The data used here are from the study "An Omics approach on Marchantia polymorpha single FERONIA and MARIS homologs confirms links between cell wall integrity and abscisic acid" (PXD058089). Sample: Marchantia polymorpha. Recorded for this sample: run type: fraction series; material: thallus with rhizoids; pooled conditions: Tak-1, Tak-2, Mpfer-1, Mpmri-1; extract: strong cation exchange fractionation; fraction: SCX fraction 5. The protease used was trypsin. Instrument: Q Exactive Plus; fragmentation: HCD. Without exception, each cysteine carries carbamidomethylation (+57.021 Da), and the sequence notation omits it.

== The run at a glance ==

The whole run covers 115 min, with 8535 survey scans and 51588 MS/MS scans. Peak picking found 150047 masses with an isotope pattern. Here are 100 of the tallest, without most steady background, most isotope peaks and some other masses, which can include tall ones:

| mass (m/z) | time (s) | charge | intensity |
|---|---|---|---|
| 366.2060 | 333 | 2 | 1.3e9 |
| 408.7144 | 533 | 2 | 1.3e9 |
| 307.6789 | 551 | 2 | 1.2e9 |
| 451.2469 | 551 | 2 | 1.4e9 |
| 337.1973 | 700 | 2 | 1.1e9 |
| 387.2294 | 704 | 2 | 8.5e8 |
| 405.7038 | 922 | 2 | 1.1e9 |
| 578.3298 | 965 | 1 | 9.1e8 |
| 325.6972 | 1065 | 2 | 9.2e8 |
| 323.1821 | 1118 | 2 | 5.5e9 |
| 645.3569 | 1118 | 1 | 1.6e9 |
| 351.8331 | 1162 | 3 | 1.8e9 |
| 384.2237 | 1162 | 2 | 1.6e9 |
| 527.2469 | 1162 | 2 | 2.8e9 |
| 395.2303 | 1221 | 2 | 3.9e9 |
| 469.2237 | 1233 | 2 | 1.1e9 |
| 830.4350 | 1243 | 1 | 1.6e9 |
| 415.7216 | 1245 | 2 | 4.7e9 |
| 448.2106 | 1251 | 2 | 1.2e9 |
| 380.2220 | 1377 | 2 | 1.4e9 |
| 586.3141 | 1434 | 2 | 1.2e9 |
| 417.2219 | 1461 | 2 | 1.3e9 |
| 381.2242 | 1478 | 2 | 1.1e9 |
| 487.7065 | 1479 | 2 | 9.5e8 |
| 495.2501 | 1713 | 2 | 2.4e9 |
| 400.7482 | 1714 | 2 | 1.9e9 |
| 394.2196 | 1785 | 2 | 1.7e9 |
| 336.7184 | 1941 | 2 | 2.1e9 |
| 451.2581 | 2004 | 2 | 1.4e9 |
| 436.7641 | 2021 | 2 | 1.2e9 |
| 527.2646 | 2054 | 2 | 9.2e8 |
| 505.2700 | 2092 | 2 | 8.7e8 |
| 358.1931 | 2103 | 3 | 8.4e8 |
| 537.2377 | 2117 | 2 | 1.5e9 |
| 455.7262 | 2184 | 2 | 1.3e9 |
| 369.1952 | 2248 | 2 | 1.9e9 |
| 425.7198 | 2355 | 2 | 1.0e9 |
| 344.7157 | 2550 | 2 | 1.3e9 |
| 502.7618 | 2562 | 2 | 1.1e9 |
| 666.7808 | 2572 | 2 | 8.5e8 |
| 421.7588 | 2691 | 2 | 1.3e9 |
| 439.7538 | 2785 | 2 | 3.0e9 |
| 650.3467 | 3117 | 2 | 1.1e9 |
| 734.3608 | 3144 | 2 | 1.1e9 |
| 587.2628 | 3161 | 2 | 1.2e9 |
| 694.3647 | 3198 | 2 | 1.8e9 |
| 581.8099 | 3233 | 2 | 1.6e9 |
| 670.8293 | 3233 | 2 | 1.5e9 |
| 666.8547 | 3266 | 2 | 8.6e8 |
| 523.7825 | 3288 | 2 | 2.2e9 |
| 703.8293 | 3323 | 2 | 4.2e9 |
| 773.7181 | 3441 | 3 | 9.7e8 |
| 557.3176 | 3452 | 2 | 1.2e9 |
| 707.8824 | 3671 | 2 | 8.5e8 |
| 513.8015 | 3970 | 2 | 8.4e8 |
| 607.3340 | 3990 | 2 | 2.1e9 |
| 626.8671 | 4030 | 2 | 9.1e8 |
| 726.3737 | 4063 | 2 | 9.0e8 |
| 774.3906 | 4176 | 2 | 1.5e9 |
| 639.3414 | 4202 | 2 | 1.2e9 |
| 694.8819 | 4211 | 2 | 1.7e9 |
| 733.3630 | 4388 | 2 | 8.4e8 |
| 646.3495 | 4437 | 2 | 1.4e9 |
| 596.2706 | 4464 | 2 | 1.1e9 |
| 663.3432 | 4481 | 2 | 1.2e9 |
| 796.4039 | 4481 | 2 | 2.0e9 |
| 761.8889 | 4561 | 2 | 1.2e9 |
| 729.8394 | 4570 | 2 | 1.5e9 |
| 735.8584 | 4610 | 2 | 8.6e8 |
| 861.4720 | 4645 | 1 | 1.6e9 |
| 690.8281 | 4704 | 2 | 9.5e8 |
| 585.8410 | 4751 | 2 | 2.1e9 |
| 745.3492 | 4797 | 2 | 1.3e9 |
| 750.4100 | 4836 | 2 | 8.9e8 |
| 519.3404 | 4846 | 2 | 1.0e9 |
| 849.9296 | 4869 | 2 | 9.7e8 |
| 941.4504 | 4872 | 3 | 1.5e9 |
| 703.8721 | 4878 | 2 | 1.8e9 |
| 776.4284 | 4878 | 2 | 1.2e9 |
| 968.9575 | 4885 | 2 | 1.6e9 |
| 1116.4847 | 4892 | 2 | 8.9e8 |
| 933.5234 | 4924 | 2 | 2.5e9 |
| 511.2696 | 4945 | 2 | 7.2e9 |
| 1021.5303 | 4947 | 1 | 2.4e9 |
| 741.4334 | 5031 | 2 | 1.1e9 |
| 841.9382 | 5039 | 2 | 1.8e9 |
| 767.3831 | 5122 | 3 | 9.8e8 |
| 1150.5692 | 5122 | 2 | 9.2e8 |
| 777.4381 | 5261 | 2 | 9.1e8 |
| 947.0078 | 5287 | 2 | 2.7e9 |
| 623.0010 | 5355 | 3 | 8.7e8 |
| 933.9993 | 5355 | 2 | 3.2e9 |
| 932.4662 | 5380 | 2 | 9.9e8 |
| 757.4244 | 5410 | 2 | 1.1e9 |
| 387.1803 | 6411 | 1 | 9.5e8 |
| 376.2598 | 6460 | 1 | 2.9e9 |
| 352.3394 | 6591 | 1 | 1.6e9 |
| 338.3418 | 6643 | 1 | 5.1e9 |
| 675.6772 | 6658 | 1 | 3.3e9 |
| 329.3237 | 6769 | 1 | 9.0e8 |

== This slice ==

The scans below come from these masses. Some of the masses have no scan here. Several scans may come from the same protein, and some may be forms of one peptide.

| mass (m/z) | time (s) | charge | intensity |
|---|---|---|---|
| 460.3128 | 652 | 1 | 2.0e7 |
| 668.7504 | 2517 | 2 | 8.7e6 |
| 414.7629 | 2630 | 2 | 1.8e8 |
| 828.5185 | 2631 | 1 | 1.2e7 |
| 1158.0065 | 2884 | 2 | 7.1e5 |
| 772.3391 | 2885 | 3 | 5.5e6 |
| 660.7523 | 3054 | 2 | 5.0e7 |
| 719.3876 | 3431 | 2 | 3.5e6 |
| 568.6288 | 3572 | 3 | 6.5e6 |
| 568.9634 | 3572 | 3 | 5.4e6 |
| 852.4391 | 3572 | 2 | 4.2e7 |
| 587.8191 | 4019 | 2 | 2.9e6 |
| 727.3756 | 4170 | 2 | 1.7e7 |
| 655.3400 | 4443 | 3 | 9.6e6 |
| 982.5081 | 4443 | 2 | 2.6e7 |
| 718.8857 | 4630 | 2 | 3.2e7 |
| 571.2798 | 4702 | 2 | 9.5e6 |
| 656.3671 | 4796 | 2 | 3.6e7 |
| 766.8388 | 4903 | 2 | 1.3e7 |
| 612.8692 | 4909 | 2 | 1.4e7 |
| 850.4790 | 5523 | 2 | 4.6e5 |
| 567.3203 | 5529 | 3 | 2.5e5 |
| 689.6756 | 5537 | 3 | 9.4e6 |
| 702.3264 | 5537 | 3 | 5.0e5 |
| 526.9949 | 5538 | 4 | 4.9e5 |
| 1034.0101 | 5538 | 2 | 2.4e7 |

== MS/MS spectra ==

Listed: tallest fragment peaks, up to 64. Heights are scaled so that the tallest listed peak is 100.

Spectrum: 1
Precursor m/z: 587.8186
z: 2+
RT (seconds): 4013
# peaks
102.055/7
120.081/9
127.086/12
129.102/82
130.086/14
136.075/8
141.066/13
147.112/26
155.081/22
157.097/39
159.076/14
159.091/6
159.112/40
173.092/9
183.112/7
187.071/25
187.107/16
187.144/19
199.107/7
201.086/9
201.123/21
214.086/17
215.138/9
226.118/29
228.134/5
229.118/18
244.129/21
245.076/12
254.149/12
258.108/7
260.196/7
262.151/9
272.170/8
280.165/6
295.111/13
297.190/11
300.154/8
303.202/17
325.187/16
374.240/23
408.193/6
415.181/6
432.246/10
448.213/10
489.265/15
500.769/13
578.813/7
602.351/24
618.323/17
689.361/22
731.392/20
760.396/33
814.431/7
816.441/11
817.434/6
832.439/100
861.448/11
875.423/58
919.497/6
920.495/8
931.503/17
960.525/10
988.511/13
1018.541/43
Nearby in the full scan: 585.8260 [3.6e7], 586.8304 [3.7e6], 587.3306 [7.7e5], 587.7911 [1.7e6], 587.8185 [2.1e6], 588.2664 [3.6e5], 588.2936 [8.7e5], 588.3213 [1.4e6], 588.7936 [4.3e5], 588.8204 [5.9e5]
ID: GVSVTELDGGLK
Assignment confidence: very high
Peak labels: 102.055 (immonium E), 129.102 (a2), 130.086 (y1-17), 147.112 (y1), 157.097 (b2), 159.112 (int VS-28), 183.112 (int VT-18), 187.107 (int VS), 201.123 (int VT), 226.118 (b3-18), 228.134 (int GGL), 229.118 (int LD), 244.129 (b3), 260.196 (y2), 325.187 (b4-18), 374.240 (y4), 489.265 (y5), 500.769 (y10-18^2), 578.813 (prec-18^2), 602.351 (y6), 731.392 (y7), 814.431 (y8-18), 832.439 (y8), 931.503 (y9), 1018.541 (y10)
Probable second peptide in the scan: ADIDAAWEGVK, charge 2, m/z 587.79; its peaks: 187.071 (b2), 300.154 (b3), 303.202 (y3), 415.181 (b4), 432.246 (y4), 618.323 (y5), 689.361 (y6), 760.396 (y7), 875.423 (y8), 988.511 (y9)

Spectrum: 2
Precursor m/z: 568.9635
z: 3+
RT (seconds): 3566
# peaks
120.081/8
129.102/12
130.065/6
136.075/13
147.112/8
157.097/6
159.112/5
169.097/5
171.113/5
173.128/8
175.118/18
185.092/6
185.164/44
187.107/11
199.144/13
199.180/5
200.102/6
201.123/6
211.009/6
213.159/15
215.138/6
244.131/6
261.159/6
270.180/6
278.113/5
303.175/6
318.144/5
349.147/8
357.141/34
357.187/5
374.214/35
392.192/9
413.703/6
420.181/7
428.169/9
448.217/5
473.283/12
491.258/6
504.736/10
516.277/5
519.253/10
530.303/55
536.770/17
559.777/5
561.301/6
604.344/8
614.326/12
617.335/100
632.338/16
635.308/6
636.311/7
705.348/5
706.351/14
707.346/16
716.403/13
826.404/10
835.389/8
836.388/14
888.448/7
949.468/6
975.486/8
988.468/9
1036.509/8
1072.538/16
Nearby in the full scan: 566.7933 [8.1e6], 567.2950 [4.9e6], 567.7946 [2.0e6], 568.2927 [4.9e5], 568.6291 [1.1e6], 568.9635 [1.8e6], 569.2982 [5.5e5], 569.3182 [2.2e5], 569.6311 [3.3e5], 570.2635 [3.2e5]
ID: VIGYGAAPSGDVSGVAQR as its M+1 isotope
Assignment confidence: very high
Peak labels: 129.102 (int GV-28), 136.075 (immonium Y), 157.097 (int GV), 159.112 (int VS-28), 169.097 (int AP), 171.113 (int IG), 175.118 (y1), 185.092 (int PS), 185.164 (a2), 187.107 (int VS), 200.102 (int AQ), 213.159 (b2), 270.180 (b3), 278.113 (int GYG), 303.175 (y2), 349.147 (int GYGA), 357.141 (int PSGD), 357.187 (y3-17), 374.214 (y3), 473.283 (y4), 530.303 (y5), 536.770 (y11^2), 561.301 (b6), 604.344 (a7), 614.326 (b7-18), 617.335 (y6), 632.338 (b7), 716.403 (y7), 888.448 (y9), 975.486 (y10), 988.468 (b11), 1072.538 (y11)

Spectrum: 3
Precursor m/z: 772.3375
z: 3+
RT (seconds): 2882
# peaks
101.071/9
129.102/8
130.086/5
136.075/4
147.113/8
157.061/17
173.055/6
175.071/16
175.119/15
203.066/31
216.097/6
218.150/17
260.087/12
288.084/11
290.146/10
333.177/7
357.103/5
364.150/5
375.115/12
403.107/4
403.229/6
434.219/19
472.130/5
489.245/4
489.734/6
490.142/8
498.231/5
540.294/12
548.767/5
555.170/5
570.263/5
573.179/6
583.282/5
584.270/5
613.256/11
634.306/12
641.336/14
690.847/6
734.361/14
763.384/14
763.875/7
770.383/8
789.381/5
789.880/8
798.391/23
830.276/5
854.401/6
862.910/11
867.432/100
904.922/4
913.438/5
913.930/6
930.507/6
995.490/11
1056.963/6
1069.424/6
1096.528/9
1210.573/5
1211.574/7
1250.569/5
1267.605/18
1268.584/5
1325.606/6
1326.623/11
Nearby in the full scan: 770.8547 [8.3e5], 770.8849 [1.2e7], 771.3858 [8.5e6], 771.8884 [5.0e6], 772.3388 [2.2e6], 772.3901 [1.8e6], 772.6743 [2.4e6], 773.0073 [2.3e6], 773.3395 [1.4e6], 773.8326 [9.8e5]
ID: SDGDDTEGASLGNTQPETHLDR
Assignment confidence: very high
Peak labels: 101.071 (immonium Q), 173.055 (int DG), 175.071 (a2), 175.119 (y1), 203.066 (b2), 216.097 (int NT), 260.087 (b3), 288.084 (int DGD), 290.146 (y2), 357.103 (b4-18), 375.115 (b4), 403.107 (int DGDD), 403.229 (y3), 434.219 (y7^2), 472.130 (b5-18), 489.245 (y8-18^2), 489.734 (y8-17^2), 490.142 (b5), 540.294 (y4), 548.767 (y9^2), 573.179 (b6-18), 634.306 (y11^2), 641.336 (y5), 690.847 (y12^2), 734.361 (y13^2), 770.383 (y6), 789.381 (y15-18^2), 789.880 (y15-17^2), 798.391 (y15^2), 830.276 (b9-18), 854.401 (y16-17^2), 862.910 (y16^2), 867.432 (y7), 904.922 (y17-17^2), 913.438 (y17^2), 995.490 (y8), 1056.963 (y20^2), 1096.528 (y9), 1210.573 (y10), 1250.569 (y11-17), 1267.605 (y11)

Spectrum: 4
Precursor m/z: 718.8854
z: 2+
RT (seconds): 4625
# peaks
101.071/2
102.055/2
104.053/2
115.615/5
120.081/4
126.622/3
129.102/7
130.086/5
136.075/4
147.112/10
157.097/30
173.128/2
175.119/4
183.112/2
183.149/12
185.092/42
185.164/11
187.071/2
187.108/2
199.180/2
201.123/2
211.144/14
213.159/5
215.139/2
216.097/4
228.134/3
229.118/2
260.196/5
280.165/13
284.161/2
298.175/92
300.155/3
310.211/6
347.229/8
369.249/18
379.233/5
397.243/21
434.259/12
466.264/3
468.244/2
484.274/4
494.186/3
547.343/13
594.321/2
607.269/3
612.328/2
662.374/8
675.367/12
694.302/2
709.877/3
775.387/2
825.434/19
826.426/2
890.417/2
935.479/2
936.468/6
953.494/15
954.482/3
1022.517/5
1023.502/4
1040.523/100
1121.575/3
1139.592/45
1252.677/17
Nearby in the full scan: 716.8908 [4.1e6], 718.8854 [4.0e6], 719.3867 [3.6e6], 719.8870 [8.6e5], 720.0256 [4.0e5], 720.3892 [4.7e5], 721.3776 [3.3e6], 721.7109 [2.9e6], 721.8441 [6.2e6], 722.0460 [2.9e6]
ID: SPLVSQYDLSSLK
Assignment confidence: very high
Peak labels: 101.071 (immonium Q), 129.102 (y1-18), 130.086 (y1-17), 136.075 (immonium Y), 147.112 (y1), 157.097 (a2), 173.128 (int LS-28), 183.112 (int LS-18), 183.149 (int PL-28), 185.092 (b2), 185.164 (int LV-28), 187.108 (int VS), 201.123 (int LS), 211.144 (int PL), 213.159 (int LV), 216.097 (int SQ), 229.118 (int DL), 260.196 (y2), 280.165 (b3-18), 298.175 (b3), 310.211 (int PLV), 347.229 (y3), 369.249 (a4), 379.233 (b4-18), 397.243 (b4), 434.259 (y4), 466.264 (b5-18), 468.244 (y8-18^2), 484.274 (b5), 494.186 (int SQYD), 547.343 (y5), 594.321 (b6-18), 612.328 (b6), 662.374 (y6), 675.367 (y12^2), 709.877 (prec-18^2), 825.434 (y7), 890.417 (b8), 935.479 (y8-18), 936.468 (y8-17), 953.494 (y8), 1022.517 (y9-18), 1023.502 (y9-17), 1040.523 (y9), 1121.575 (y10-18), 1139.592 (y10), 1252.677 (y11)

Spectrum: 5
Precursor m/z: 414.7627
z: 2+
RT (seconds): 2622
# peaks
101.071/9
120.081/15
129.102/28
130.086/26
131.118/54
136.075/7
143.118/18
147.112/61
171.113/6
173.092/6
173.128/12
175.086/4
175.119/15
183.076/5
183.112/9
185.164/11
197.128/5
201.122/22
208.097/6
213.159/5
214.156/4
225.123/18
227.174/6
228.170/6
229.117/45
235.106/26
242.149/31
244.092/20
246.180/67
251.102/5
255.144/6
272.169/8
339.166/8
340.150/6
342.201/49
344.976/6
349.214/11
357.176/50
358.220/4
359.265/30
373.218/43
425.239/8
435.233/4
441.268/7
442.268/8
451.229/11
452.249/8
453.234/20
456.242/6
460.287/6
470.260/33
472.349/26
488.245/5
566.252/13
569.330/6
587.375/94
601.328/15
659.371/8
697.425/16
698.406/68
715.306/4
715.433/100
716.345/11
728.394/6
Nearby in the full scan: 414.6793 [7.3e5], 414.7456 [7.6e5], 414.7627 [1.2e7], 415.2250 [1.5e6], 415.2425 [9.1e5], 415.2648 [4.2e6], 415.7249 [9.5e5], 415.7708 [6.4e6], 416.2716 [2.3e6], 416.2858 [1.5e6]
ID: IQDIIVK
Assignment confidence: very high
Peak labels: 101.071 (immonium Q), 129.102 (y1-18), 130.086 (y1-17), 147.112 (y1), 185.164 (int IV-28), 201.122 (int DI-28), 213.159 (int IV), 214.156 (a2), 225.123 (b2-17), 227.174 (int II), 228.170 (y2-18), 229.117 (int DI), 242.149 (b2), 244.092 (int QD), 246.180 (y2), 339.166 (b3-18), 340.150 (b3-17), 342.201 (int DII), 349.214 (y6-18^2), 357.176 (b3), 358.220 (y6^2), 359.265 (y3), 441.268 (int DIIV), 442.268 (a4), 452.249 (b4-18), 453.234 (b4-17), 470.260 (b4), 472.349 (y4), 587.375 (y5), 697.425 (y6-18), 698.406 (y6-17), 715.433 (y6)

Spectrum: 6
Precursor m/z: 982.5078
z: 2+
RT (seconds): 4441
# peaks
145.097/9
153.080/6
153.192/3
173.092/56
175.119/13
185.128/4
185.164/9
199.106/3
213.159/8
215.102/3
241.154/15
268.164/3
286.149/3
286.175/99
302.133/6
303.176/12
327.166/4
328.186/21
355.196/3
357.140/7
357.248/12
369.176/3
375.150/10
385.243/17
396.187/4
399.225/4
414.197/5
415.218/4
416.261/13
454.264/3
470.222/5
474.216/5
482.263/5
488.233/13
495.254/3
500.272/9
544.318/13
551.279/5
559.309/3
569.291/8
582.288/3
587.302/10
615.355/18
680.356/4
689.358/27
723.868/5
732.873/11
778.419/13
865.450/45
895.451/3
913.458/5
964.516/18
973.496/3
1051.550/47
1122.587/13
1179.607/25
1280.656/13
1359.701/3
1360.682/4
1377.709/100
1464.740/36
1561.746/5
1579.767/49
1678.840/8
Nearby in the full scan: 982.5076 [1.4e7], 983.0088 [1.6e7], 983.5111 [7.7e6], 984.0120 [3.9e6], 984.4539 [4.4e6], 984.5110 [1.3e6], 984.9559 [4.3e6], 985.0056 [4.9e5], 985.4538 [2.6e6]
ID: TALVDSPTGASVSYAQLQR
Assignment confidence: very high
Peak labels: 145.097 (a2), 173.092 (b2), 175.119 (y1), 185.128 (int AL), 185.164 (int LV-28), 199.106 (int PT), 213.159 (int LV), 215.102 (int VD), 268.164 (b3-18), 286.149 (y2-17), 286.175 (b3), 302.133 (int VDS), 303.176 (y2), 327.166 (int PTGA), 328.186 (int LVD), 357.248 (a4), 385.243 (b4), 399.225 (int ALVD), 414.197 (int PTGAS), 415.218 (int LVDS), 416.261 (y3), 482.263 (b5-18), 500.272 (b5), 544.318 (y4), 559.309 (a6), 569.291 (b6-18), 587.302 (b6), 615.355 (y5), 680.356 (y13-18^2), 689.358 (y13^2), 723.868 (y14-18^2), 732.873 (y14^2), 778.419 (y6), 865.450 (y7), 895.451 (b10-18), 913.458 (b10), 964.516 (y8), 973.496 (prec-18^2), 1051.550 (y9), 1122.587 (y10), 1179.607 (y11), 1280.656 (y12), 1359.701 (y13-18), 1360.682 (y13-17), 1377.709 (y13), 1464.740 (y14), 1561.746 (y15-18), 1579.767 (y15), 1678.840 (y16)

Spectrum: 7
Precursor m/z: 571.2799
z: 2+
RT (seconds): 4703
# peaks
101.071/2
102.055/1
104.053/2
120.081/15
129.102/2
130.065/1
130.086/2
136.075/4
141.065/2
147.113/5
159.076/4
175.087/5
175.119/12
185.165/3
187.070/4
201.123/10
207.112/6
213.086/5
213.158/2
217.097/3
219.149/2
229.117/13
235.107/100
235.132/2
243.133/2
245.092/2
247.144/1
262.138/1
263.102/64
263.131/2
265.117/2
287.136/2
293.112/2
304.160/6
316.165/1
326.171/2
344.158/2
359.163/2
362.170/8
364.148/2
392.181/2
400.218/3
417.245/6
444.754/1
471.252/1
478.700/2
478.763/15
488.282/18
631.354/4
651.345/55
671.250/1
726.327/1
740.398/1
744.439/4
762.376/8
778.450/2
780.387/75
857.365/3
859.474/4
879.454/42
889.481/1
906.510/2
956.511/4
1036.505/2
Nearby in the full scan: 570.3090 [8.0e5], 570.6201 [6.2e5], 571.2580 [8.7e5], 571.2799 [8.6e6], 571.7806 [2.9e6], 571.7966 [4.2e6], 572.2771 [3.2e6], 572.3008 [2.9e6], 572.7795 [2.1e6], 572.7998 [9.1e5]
ID: DFVEYALER
Assignment confidence: very high
Peak labels: 102.055 (immonium E), 120.081 (immonium F), 136.075 (immonium Y), 175.119 (y1), 201.123 (int VE-28), 219.149 (int FV-28), 229.117 (int VE), 235.107 (a2), 243.133 (int LE), 245.092 (b2-18), 247.144 (int FV), 263.102 (b2), 265.117 (int EY-28), 287.136 (y2-17), 293.112 (int EY), 304.160 (y2), 344.158 (b3-18), 362.170 (b3), 364.148 (int EYA), 392.181 (int VEY), 400.218 (y3-17), 417.245 (y3), 471.252 (y4-17), 488.282 (y4), 651.345 (y5), 762.376 (y6-18), 780.387 (y6), 879.454 (y7)

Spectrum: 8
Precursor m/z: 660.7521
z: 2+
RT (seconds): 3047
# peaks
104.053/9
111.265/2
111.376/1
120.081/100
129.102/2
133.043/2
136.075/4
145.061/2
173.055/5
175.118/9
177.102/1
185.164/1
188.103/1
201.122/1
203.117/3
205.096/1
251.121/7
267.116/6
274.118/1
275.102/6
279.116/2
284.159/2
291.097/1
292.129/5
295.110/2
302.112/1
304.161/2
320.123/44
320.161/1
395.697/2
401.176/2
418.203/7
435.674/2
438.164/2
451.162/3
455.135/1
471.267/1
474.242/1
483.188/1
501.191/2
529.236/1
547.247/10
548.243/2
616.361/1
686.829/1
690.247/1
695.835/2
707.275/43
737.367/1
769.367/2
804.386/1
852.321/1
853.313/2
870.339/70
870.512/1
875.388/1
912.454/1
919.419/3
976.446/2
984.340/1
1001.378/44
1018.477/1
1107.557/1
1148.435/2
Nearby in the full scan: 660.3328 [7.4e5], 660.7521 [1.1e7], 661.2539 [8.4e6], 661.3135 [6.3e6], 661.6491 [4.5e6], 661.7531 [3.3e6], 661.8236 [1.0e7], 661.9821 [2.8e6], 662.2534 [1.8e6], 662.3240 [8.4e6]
ID: DGFMYCENER
Assignment confidence: very high
Peak labels: 104.053 (immonium M), 120.081 (immonium F), 133.043 (immonium C(cam)), 136.075 (immonium Y), 145.061 (a2), 173.055 (b2), 175.118 (y1), 177.102 (int GF-28), 205.096 (int GF), 251.121 (int FM-28), 267.116 (int MY-28), 279.116 (int FM), 292.129 (a3), 295.110 (int MY), 302.112 (b3-18), 304.161 (y2), 320.123 (b3), 401.176 (y3-17), 418.203 (y3), 435.674 (y6^2), 451.162 (b4), 501.191 (y7^2), 529.236 (y4-18), 547.247 (y4), 690.247 (y5-17), 707.275 (y5), 852.321 (y6-18), 853.313 (y6-17), 870.339 (y6), 1001.378 (y7)

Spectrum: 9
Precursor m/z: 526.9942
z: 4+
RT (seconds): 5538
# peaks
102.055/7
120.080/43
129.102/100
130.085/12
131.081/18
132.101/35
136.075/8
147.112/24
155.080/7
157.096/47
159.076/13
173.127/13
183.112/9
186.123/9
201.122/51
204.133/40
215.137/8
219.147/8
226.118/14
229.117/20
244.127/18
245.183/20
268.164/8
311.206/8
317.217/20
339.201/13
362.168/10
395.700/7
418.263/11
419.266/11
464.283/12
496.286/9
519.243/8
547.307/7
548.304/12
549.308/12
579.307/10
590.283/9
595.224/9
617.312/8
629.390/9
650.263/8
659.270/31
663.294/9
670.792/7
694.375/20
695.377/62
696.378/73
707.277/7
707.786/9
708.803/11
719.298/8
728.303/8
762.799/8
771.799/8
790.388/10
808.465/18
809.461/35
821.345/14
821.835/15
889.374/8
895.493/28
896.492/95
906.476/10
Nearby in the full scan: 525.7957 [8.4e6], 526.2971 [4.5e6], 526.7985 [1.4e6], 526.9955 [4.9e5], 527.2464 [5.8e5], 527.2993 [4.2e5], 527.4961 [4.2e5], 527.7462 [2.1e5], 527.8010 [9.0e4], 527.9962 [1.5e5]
ID: VEVFDVVGPVCESADFLGK and a calcium ion in place of two protons (+37.947 Da), position not fixed by the fragments
Assignment confidence: high
Peak labels: 102.055 (immonium E), 120.080 (immonium F), 129.102 (y1-18), 130.085 (y1-17), 147.112 (y1), 186.123 (y2-18), 201.122 (a2), 204.133 (y2), 229.117 (b2), 317.217 (y3), 362.168 (int VFD), 464.283 (y4), 579.307 (y5), 590.283 (b5), 650.263 (y12-18^2), 659.270 (y12^2), 708.803 (y13^2)

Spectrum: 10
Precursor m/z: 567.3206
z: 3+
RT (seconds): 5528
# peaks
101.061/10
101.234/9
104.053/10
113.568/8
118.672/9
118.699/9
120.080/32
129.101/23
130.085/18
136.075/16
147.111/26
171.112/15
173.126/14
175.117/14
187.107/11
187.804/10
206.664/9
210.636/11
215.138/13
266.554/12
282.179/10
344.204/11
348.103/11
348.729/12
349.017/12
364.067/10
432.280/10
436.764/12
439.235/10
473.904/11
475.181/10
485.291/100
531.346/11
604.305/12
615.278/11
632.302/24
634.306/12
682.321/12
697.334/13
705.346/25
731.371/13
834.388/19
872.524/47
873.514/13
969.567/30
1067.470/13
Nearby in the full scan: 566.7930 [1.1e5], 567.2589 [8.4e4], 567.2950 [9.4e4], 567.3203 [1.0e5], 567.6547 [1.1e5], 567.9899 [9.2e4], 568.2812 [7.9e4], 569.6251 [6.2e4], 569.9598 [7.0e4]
ID: VTNM[+15.9949]GLVPPIMVALTK
Assignment confidence: high
Peak labels: 104.053 (immonium M), 129.101 (y1-18), 130.085 (y1-17), 147.111 (y1), 171.112 (int GL), 173.126 (a2), 215.138 (int LT), 432.280 (y4), 436.764 (y8^2), 439.235 (int PPIM), 485.291 (y9^2), 531.346 (y5), 604.305 (a6), 615.278 (b6-17), 632.302 (b6), 731.371 (b7), 872.524 (y8), 969.567 (y9)

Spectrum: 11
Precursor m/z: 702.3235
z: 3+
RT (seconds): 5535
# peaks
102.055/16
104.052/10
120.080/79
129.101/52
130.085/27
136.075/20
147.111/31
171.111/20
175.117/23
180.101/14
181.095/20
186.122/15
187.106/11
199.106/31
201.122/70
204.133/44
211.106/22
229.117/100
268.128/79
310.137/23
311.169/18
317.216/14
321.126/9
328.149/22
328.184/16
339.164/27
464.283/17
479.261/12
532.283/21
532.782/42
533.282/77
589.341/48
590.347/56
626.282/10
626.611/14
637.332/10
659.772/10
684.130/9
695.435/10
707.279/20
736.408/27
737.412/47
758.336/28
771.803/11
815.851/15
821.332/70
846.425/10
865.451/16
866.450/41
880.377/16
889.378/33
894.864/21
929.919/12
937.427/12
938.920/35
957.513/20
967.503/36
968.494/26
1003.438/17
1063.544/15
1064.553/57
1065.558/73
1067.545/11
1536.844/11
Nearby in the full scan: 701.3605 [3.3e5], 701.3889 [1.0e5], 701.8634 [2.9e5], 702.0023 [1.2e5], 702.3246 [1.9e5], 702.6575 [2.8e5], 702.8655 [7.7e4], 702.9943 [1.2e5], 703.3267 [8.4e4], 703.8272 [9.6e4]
Same neutral mass as scan 9, at another charge and at about the same time. Recurring here: that scan's b2, y1, y2, y3 and y4.
ID: VEVFDVVGPVCESADFLGK and a calcium ion in place of two protons (+37.947 Da), position not fixed by the fragments
Assignment confidence: high
Peak labels: 102.055 (immonium E), 120.080 (immonium F), 129.101 (y1-18), 130.085 (y1-17), 147.111 (y1), 186.122 (y2-18), 187.106 (y2-17), 201.122 (a2), 204.133 (y2), 211.106 (b2-18), 229.117 (b2), 317.216 (y3), 328.184 (b3), 464.283 (y4), 626.282 (y17^3), 626.611 (y17^3 M+1), 758.336 (y14^2), 815.851 (y15^2), 880.377 (y16-18^2), 889.378 (y16^2), 929.919 (y17-18^2), 938.920 (y17^2), 1003.438 (y18^2)

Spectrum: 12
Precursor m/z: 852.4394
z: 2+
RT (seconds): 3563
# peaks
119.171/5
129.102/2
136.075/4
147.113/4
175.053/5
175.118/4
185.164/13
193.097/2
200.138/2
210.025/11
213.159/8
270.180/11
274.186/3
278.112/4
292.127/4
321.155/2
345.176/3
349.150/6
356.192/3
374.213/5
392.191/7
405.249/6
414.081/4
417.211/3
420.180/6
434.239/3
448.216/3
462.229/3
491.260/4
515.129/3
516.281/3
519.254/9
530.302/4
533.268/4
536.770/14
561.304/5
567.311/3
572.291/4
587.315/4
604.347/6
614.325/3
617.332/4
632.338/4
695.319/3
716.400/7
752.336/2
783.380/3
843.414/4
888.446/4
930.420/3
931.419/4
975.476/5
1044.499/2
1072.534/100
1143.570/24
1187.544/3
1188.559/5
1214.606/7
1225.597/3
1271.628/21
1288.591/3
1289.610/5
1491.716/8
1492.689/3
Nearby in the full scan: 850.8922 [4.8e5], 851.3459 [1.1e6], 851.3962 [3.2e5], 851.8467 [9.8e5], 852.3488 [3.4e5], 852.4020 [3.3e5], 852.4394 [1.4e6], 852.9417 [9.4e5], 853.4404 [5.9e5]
ID: VIGYGAAPSGDVSGVAQR
Assignment confidence: very high
Peak labels: 136.075 (immonium Y), 175.118 (y1), 185.164 (a2), 213.159 (b2), 270.180 (b3), 278.112 (int GYG), 292.127 (int YGA), 349.150 (int GYGA), 356.192 (int GVAQ), 374.213 (y3), 530.302 (y5), 536.770 (y11^2), 561.304 (b6), 572.291 (y12^2), 604.347 (a7), 614.325 (b7-18), 617.332 (y6), 632.338 (b7), 716.400 (y7), 888.446 (y9), 975.476 (y10), 1072.534 (y11), 1143.570 (y12), 1214.606 (y13), 1271.628 (y14), 1491.716 (y16)

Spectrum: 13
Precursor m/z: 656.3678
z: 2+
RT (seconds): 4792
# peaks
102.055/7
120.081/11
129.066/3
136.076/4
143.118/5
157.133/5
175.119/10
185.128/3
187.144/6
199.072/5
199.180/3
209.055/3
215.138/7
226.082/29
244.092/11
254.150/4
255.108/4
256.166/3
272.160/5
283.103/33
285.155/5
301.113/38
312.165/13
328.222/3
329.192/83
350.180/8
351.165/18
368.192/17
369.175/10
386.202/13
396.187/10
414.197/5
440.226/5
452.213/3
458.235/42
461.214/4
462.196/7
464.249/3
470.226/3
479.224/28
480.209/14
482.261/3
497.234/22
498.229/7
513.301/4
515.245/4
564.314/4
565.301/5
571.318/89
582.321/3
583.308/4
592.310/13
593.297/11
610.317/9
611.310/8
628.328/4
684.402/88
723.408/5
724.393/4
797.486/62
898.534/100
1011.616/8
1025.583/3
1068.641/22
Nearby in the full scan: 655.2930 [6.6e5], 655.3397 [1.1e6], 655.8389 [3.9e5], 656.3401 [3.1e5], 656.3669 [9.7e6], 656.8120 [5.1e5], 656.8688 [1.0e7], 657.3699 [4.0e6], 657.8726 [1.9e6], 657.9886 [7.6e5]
ID: ENGLTLIIEPGR
Assignment confidence: very high
Peak labels: 102.055 (a1), 175.119 (y1), 187.144 (int LT-28), 215.138 (int LT), 226.082 (b2-18), 244.092 (b2), 254.150 (int GLT-18), 272.160 (int GLT), 283.103 (b3-18), 285.155 (int NGL), 301.113 (b3), 312.165 (y3-17), 328.222 (int LTL), 329.192 (y3), 386.202 (a4), 396.187 (b4-18), 414.197 (b4), 440.226 (y4-18), 458.235 (y4), 497.234 (b5-18), 515.245 (b5), 571.318 (y5), 610.317 (b6-18), 628.328 (b6), 684.402 (y6), 723.408 (b7-18), 797.486 (y7), 898.534 (y8), 1011.616 (y9), 1068.641 (y10)

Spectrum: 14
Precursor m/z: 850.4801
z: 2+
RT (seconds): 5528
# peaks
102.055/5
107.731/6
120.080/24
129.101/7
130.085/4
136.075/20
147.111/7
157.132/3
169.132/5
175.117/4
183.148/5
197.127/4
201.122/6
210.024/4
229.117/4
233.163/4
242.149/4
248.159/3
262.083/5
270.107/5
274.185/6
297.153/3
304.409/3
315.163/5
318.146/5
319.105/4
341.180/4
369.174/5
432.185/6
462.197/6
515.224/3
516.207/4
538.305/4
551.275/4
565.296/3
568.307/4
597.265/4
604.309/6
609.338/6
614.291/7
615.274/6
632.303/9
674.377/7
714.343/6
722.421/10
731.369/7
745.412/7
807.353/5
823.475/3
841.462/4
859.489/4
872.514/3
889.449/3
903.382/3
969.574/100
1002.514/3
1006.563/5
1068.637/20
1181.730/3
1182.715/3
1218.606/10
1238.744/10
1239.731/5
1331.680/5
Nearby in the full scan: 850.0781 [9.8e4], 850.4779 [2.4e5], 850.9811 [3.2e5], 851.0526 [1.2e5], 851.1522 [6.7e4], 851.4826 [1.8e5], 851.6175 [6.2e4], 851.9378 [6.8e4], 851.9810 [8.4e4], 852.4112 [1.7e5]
Same neutral mass as scan 10, at another charge and at about the same time. Shared peaks include that scan's b6, b7, y1, y8 and y9.
ID: VTNM[+15.9949]GLVPPIMVALTK
Assignment confidence: very high
Peak labels: 129.101 (y1-18), 130.085 (y1-17), 147.111 (y1), 169.132 (int VP-28), 197.127 (int VP), 201.122 (b2), 248.159 (y2), 262.083 (int NM[+15.9949]), 297.153 (b3-18), 315.163 (b3), 318.146 (int M[+15.9949]GL), 319.105 (int NM[+15.9949]G), 432.185 (int NM[+15.9949]GL), 462.197 (b4), 538.305 (int PPIMV), 568.307 (b6-64), 604.309 (a6), 609.338 (int PPIMVA), 614.291 (b6-18), 615.274 (b6-17), 632.303 (b6), 714.343 (b7-17), 731.369 (b7), 841.462 (prec-18^2), 872.514 (y8), 969.574 (y9), 1068.637 (y10), 1181.730 (y11), 1238.744 (y12)

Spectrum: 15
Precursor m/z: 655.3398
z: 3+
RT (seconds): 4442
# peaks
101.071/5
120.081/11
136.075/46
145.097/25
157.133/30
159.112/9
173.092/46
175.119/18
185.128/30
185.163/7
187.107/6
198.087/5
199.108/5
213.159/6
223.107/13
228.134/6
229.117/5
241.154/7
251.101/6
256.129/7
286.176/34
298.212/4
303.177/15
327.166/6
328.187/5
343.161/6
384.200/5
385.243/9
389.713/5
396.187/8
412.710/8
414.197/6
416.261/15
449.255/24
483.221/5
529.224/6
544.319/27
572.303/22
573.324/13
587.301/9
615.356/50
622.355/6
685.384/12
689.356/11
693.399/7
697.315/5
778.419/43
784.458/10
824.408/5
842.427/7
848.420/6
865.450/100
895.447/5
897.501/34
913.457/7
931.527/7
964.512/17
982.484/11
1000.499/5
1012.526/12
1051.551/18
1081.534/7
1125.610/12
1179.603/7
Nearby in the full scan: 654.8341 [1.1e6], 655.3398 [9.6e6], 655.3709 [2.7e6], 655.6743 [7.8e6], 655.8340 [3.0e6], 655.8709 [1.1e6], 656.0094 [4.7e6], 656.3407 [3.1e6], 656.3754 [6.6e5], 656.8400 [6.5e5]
Same neutral mass as scan 6, in a different charge state and at about the same time. The peaks in common include scan 6's y4, y5, y6, y7, y8, y9, y11 and y13^2.
ID: TALVDSPTGASVSYAQLQR
Assignment confidence: very high
Peak labels: 101.071 (immonium Q), 136.075 (immonium Y), 145.097 (a2), 157.133 (int AL-28), 159.112 (int SV-28), 173.092 (b2), 175.119 (y1), 185.128 (int AL), 185.163 (int LV-28), 187.107 (int SV), 199.108 (int PT), 213.159 (int LV), 223.107 (int SY-28), 251.101 (int SY), 256.129 (int PTG), 286.176 (b3), 303.177 (y2), 327.166 (int PTGA), 328.187 (int LVD), 343.161 (int SPTG), 385.243 (b4), 389.713 (y6^2), 414.197 (int PTGAS), 416.261 (y3), 544.319 (y4), 587.301 (b6), 615.356 (y5), 689.356 (y13^2), 778.419 (y6), 824.408 (b9-18), 842.427 (b9), 848.420 (y7-17), 865.450 (y7), 895.447 (b10-18), 913.457 (b10), 964.512 (y8), 982.484 (b11-18), 1000.499 (b11), 1051.551 (y9), 1179.603 (y11)
Probable second peptide in the scan: ESYFVIPQAEK, charge 2, m/z 655.83; its peaks: 572.303 (y5), 685.384 (y6), 784.458 (y7), 931.527 (y8)

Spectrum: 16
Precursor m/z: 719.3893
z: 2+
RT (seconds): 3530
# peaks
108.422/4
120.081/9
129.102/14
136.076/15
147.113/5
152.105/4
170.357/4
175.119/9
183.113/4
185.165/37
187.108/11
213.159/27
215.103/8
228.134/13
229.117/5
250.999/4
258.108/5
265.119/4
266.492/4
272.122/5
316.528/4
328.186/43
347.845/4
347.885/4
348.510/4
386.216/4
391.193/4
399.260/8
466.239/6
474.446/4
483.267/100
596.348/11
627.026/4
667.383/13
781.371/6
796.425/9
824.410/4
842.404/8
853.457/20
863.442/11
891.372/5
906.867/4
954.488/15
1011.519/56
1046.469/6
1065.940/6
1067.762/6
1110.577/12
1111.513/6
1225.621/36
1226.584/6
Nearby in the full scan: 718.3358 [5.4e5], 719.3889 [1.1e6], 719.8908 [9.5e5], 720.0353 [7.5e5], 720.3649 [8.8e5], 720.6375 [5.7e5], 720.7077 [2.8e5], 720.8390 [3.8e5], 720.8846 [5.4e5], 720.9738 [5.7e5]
ID: IVDVGTGEALPPNR
Assignment confidence: very high
Peak labels: 175.119 (y1), 185.165 (a2), 187.108 (int VD-28), 213.159 (b2), 215.103 (int VD), 258.108 (int GEA), 272.122 (int DVG), 328.186 (b3), 386.216 (y3), 466.239 (y4-17), 483.267 (y4), 596.348 (y5), 667.383 (y6), 796.425 (y7), 824.410 (b9-18), 853.457 (y8), 954.488 (y9), 1011.519 (y10), 1110.577 (y11), 1225.621 (y12)

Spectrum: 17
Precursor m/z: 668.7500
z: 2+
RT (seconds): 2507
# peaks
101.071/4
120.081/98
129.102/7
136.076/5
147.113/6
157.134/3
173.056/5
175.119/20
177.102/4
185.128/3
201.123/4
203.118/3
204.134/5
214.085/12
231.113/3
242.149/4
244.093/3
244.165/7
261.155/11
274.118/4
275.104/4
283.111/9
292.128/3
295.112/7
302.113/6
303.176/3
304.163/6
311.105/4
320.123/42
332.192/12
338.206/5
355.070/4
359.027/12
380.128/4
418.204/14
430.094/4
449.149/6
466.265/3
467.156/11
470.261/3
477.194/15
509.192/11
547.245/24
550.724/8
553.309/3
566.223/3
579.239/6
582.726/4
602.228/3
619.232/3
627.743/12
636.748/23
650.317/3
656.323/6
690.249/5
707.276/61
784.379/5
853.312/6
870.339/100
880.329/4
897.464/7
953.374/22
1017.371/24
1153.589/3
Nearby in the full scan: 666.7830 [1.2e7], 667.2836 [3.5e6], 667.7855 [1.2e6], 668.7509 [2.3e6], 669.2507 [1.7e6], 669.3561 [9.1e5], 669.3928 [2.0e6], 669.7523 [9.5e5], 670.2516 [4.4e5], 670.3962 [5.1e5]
Compared with scan 8, the neutral mass is about 16.00 Da heavier. The peaks in common include that scan's b2, b3, y1, y2, y3, y4, y5 and y6. Moved by the same mass, divided by the ion's charge: that scan's b4 to 467.156, y7 to 1017.371, y7^2 to 509.192.
ID: DGFM[+15.9949]YCENER
Assignment confidence: very high
Peak labels: 120.081 (immonium F), 136.076 (immonium Y), 173.056 (b2), 175.119 (y1), 244.093 (int EN), 283.111 (int M[+15.9949]Y-28), 292.128 (a3), 295.112 (int FM[+15.9949]), 302.113 (b3-18), 304.163 (y2), 311.105 (int M[+15.9949]Y), 320.123 (b3), 418.204 (y3), 449.149 (b4-18), 467.156 (b4), 477.194 (y7-64^2), 509.192 (y7^2), 547.245 (y4), 550.724 (y8-64^2), 566.223 (b5-64), 582.726 (y8^2), 602.228 (y9-18^2), 636.748 (prec-64^2), 690.249 (y5-17), 707.276 (y5), 853.312 (y6-17), 870.339 (y6), 953.374 (y7-64), 1017.371 (y7)

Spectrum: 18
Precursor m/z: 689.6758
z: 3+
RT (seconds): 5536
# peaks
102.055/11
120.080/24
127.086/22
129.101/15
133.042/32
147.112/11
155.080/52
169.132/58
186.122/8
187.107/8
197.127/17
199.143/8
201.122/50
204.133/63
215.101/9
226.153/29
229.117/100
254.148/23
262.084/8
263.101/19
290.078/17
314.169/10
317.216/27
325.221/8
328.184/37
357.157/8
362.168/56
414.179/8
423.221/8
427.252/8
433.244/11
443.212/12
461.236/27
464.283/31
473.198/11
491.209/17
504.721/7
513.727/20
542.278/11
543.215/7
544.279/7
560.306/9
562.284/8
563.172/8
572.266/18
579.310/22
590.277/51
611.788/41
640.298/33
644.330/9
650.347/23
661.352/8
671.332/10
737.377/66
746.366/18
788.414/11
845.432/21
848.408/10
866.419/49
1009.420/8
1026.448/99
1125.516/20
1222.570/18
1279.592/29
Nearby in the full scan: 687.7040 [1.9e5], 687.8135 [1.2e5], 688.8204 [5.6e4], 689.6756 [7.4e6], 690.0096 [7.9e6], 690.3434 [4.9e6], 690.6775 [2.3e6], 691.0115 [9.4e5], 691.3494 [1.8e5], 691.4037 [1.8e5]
Compared with scan 9, this peptide measures about 37.94 Da lighter. The peaks in common include scan 9's b2, b5, y1, y2, y3, y4 and y5. Moved by the same mass, divided by the ion's charge: that scan's y12^2 to 640.298.
ID: VEVFDVVGPVCESADFLGK
Assignment confidence: very high
Peak labels: 102.055 (immonium E), 120.080 (immonium F), 127.086 (int GP-28), 129.101 (y1-18), 133.042 (immonium C(cam)), 147.112 (y1), 155.080 (int GP), 169.132 (int PV-28), 186.122 (y2-18), 187.107 (y2-17), 197.127 (int PV), 199.143 (int VV), 201.122 (a2), 204.133 (y2), 215.101 (int DV), 229.117 (b2), 254.148 (int VGP), 262.084 (int CE-28), 263.101 (int FD), 290.078 (int CE), 314.169 (int DVV), 317.216 (y3), 328.184 (b3), 357.157 (int PVC), 362.168 (int VFD), 414.179 (int GPVC), 461.236 (int VFDV), 464.283 (y4), 491.209 (int EVFD), 504.721 (y9-18^2), 513.727 (y9^2), 562.284 (y5-17), 572.266 (b5-18), 579.310 (y5), 590.277 (b5), 611.788 (y11^2), 640.298 (y12^2), 650.347 (y6), 671.332 (b6-18), 737.377 (y7), 788.414 (b7), 845.432 (b8), 848.408 (y8-18), 866.419 (y8), 1009.420 (y9-17), 1026.448 (y9), 1125.516 (y10), 1222.570 (y11), 1279.592 (y12)

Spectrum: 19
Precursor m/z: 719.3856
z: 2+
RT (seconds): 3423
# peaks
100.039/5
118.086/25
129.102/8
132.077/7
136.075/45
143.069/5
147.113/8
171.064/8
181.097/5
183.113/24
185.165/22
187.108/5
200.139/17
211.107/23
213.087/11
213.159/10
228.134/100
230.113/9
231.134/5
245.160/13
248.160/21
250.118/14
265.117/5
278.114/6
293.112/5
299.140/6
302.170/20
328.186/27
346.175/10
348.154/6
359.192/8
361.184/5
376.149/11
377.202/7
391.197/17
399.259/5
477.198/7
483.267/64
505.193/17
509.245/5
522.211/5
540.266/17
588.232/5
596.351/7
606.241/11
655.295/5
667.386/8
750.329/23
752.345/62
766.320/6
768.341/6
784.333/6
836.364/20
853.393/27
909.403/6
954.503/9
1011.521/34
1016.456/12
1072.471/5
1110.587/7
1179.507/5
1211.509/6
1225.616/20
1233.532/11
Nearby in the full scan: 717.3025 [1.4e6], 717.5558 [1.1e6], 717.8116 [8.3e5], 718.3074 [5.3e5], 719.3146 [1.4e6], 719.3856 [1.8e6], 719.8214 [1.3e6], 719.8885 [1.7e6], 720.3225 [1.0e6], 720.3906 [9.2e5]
Same precursor as scan 16, but 2 min earlier. Shared peaks include that scan's b3, y4, y5, y6, y9, y10, y11 and y12.
ID: IVDVGTGEALPPNR
Assignment confidence: very high
Peak labels: 185.165 (a2), 213.159 (b2), 328.186 (b3), 483.267 (y4), 596.351 (y5), 667.386 (y6), 954.503 (y9), 1011.521 (y10), 1110.587 (y11), 1225.616 (y12)

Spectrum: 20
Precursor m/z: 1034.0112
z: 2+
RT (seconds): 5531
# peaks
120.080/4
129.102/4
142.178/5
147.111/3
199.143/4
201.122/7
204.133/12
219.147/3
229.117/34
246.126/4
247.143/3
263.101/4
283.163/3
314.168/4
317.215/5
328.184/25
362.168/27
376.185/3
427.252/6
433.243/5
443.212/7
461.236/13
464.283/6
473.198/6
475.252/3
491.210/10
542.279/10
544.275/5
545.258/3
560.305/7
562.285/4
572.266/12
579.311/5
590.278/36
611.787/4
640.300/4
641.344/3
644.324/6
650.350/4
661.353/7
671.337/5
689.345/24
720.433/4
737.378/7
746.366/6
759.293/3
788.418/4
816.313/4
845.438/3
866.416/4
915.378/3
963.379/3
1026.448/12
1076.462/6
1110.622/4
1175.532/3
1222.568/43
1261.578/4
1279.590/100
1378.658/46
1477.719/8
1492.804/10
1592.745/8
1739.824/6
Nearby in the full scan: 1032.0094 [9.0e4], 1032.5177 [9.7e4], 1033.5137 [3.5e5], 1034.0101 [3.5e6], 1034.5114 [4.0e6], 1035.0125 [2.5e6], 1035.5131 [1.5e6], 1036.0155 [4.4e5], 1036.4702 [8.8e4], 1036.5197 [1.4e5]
The same neutral mass as scan 18, in a different charge state and at about the same time. Recurring here: scan 18's y6, y7, y8, y9, y11, y11^2, y12 and y12^2.
ID: VEVFDVVGPVCESADFLGK
Assignment confidence: very high
Peak labels: 120.080 (immonium F), 129.102 (y1-18), 147.111 (y1), 199.143 (int VV), 201.122 (a2), 204.133 (y2), 219.147 (int VF-28), 229.117 (b2), 247.143 (int VF), 263.101 (int FD), 314.168 (int DVV), 317.215 (y3), 328.184 (b3), 362.168 (int VFD), 376.185 (int EVF), 461.236 (int VFDV), 464.283 (y4), 475.252 (b4), 491.210 (int EVFD), 562.285 (y5-17), 572.266 (b5-18), 579.311 (y5), 590.278 (b5), 611.787 (y11^2), 640.300 (y12^2), 650.350 (y6), 661.353 (a6), 671.337 (b6-18), 689.345 (b6), 737.378 (y7), 788.418 (b7), 845.438 (b8), 866.416 (y8), 1026.448 (y9), 1222.568 (y11), 1261.578 (y12-18), 1279.590 (y12), 1378.658 (y13), 1477.719 (y14), 1592.745 (y15), 1739.824 (y16)

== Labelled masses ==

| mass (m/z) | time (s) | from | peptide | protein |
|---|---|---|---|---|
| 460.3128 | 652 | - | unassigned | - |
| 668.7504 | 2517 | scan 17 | DGFM[+15.9949]YCENER | diaminopimelate decarboxylase (A0AAF6ALD7) |
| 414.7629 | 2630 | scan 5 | IQDIIVK | diaminopimelate decarboxylase (A0AAF6ALD7) |
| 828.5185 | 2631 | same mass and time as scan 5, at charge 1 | IQDIIVK | diaminopimelate decarboxylase (A0AAF6ALD7) |
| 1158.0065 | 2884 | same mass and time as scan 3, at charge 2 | SDGDDTEGASLGNTQPETHLDR | PUM-HD domain-containing protein (A0AAF6BV46) |
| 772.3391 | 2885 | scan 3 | SDGDDTEGASLGNTQPETHLDR | PUM-HD domain-containing protein (A0AAF6BV46) |
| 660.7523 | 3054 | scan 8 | DGFMYCENER | diaminopimelate decarboxylase (A0AAF6ALD7) |
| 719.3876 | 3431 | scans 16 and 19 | IVDVGTGEALPPNR | 4-coumarate--CoA ligase (A0A176WHW4) |
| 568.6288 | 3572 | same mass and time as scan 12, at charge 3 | VIGYGAAPSGDVSGVAQR | 4-coumarate--CoA ligase (A0A176WHW4) |
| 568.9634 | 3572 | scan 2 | VIGYGAAPSGDVSGVAQR as its M+1 isotope | 4-coumarate--CoA ligase (A0A176WHW4) |
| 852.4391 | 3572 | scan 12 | VIGYGAAPSGDVSGVAQR | 4-coumarate--CoA ligase (A0A176WHW4) |
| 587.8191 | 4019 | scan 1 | GVSVTELDGGLK | PUM-HD domain-containing protein (A0AAF6BV46) |
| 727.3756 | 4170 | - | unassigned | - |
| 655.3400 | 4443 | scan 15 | TALVDSPTGASVSYAQLQR | 4-coumarate--CoA ligase (A0A176WHW4) |
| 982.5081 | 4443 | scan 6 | TALVDSPTGASVSYAQLQR | 4-coumarate--CoA ligase (A0A176WHW4) |
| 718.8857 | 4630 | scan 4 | SPLVSQYDLSSLK | 4-coumarate--CoA ligase (A0A176WHW4) |
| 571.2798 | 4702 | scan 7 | DFVEYALER | 4-coumarate--CoA ligase (A0A176WHW4) |
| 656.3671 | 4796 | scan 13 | ENGLTLIIEPGR | diaminopimelate decarboxylase (A0AAF6ALD7) |
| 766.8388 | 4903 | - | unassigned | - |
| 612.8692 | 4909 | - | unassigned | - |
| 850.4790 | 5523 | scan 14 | VTNM[+15.9949]GLVPPIMVALTK | 4-coumarate--CoA ligase (A0A176WHW4) |
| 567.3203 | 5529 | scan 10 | VTNM[+15.9949]GLVPPIMVALTK | 4-coumarate--CoA ligase (A0A176WHW4) |
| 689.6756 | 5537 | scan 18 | VEVFDVVGPVCESADFLGK | diaminopimelate decarboxylase (A0AAF6ALD7) |
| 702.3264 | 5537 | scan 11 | VEVFDVVGPVCESADFLGK plus a calcium ion in place of two protons (+37.947 Da), site not determined | diaminopimelate decarboxylase (A0AAF6ALD7) |
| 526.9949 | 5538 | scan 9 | VEVFDVVGPVCESADFLGK + a calcium ion in place of two protons (+37.947 Da) (site open) | diaminopimelate decarboxylase (A0AAF6ALD7) |
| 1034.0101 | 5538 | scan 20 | VEVFDVVGPVCESADFLGK | diaminopimelate decarboxylase (A0AAF6ALD7) |

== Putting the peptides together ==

- Scans 1 and 3: 2 peptides of PUM-HD domain-containing protein (Mp_7g01710, A0AAF6BV46). These scans cover residues 111-132 and 302-313 of its 729 residues.
- Scans 2, 4, 6, 7, 10, 12, 14, 15, 16 and 19: 6 peptides of 4-coumarate--CoA ligase (AXG93_219s1020, A0A176WHW4). These scans cover residues 42-60, 284-330, 355-363 and 377-390 of its 548 residues.
- Scans 5, 8, 9, 11, 13, 17, 18 and 20: 4 peptides of diaminopimelate decarboxylase (Mp_1g04250, A0AAF6ALD7). These scans cover residues 104-120, 363-374 and 432-450 of its 515 residues.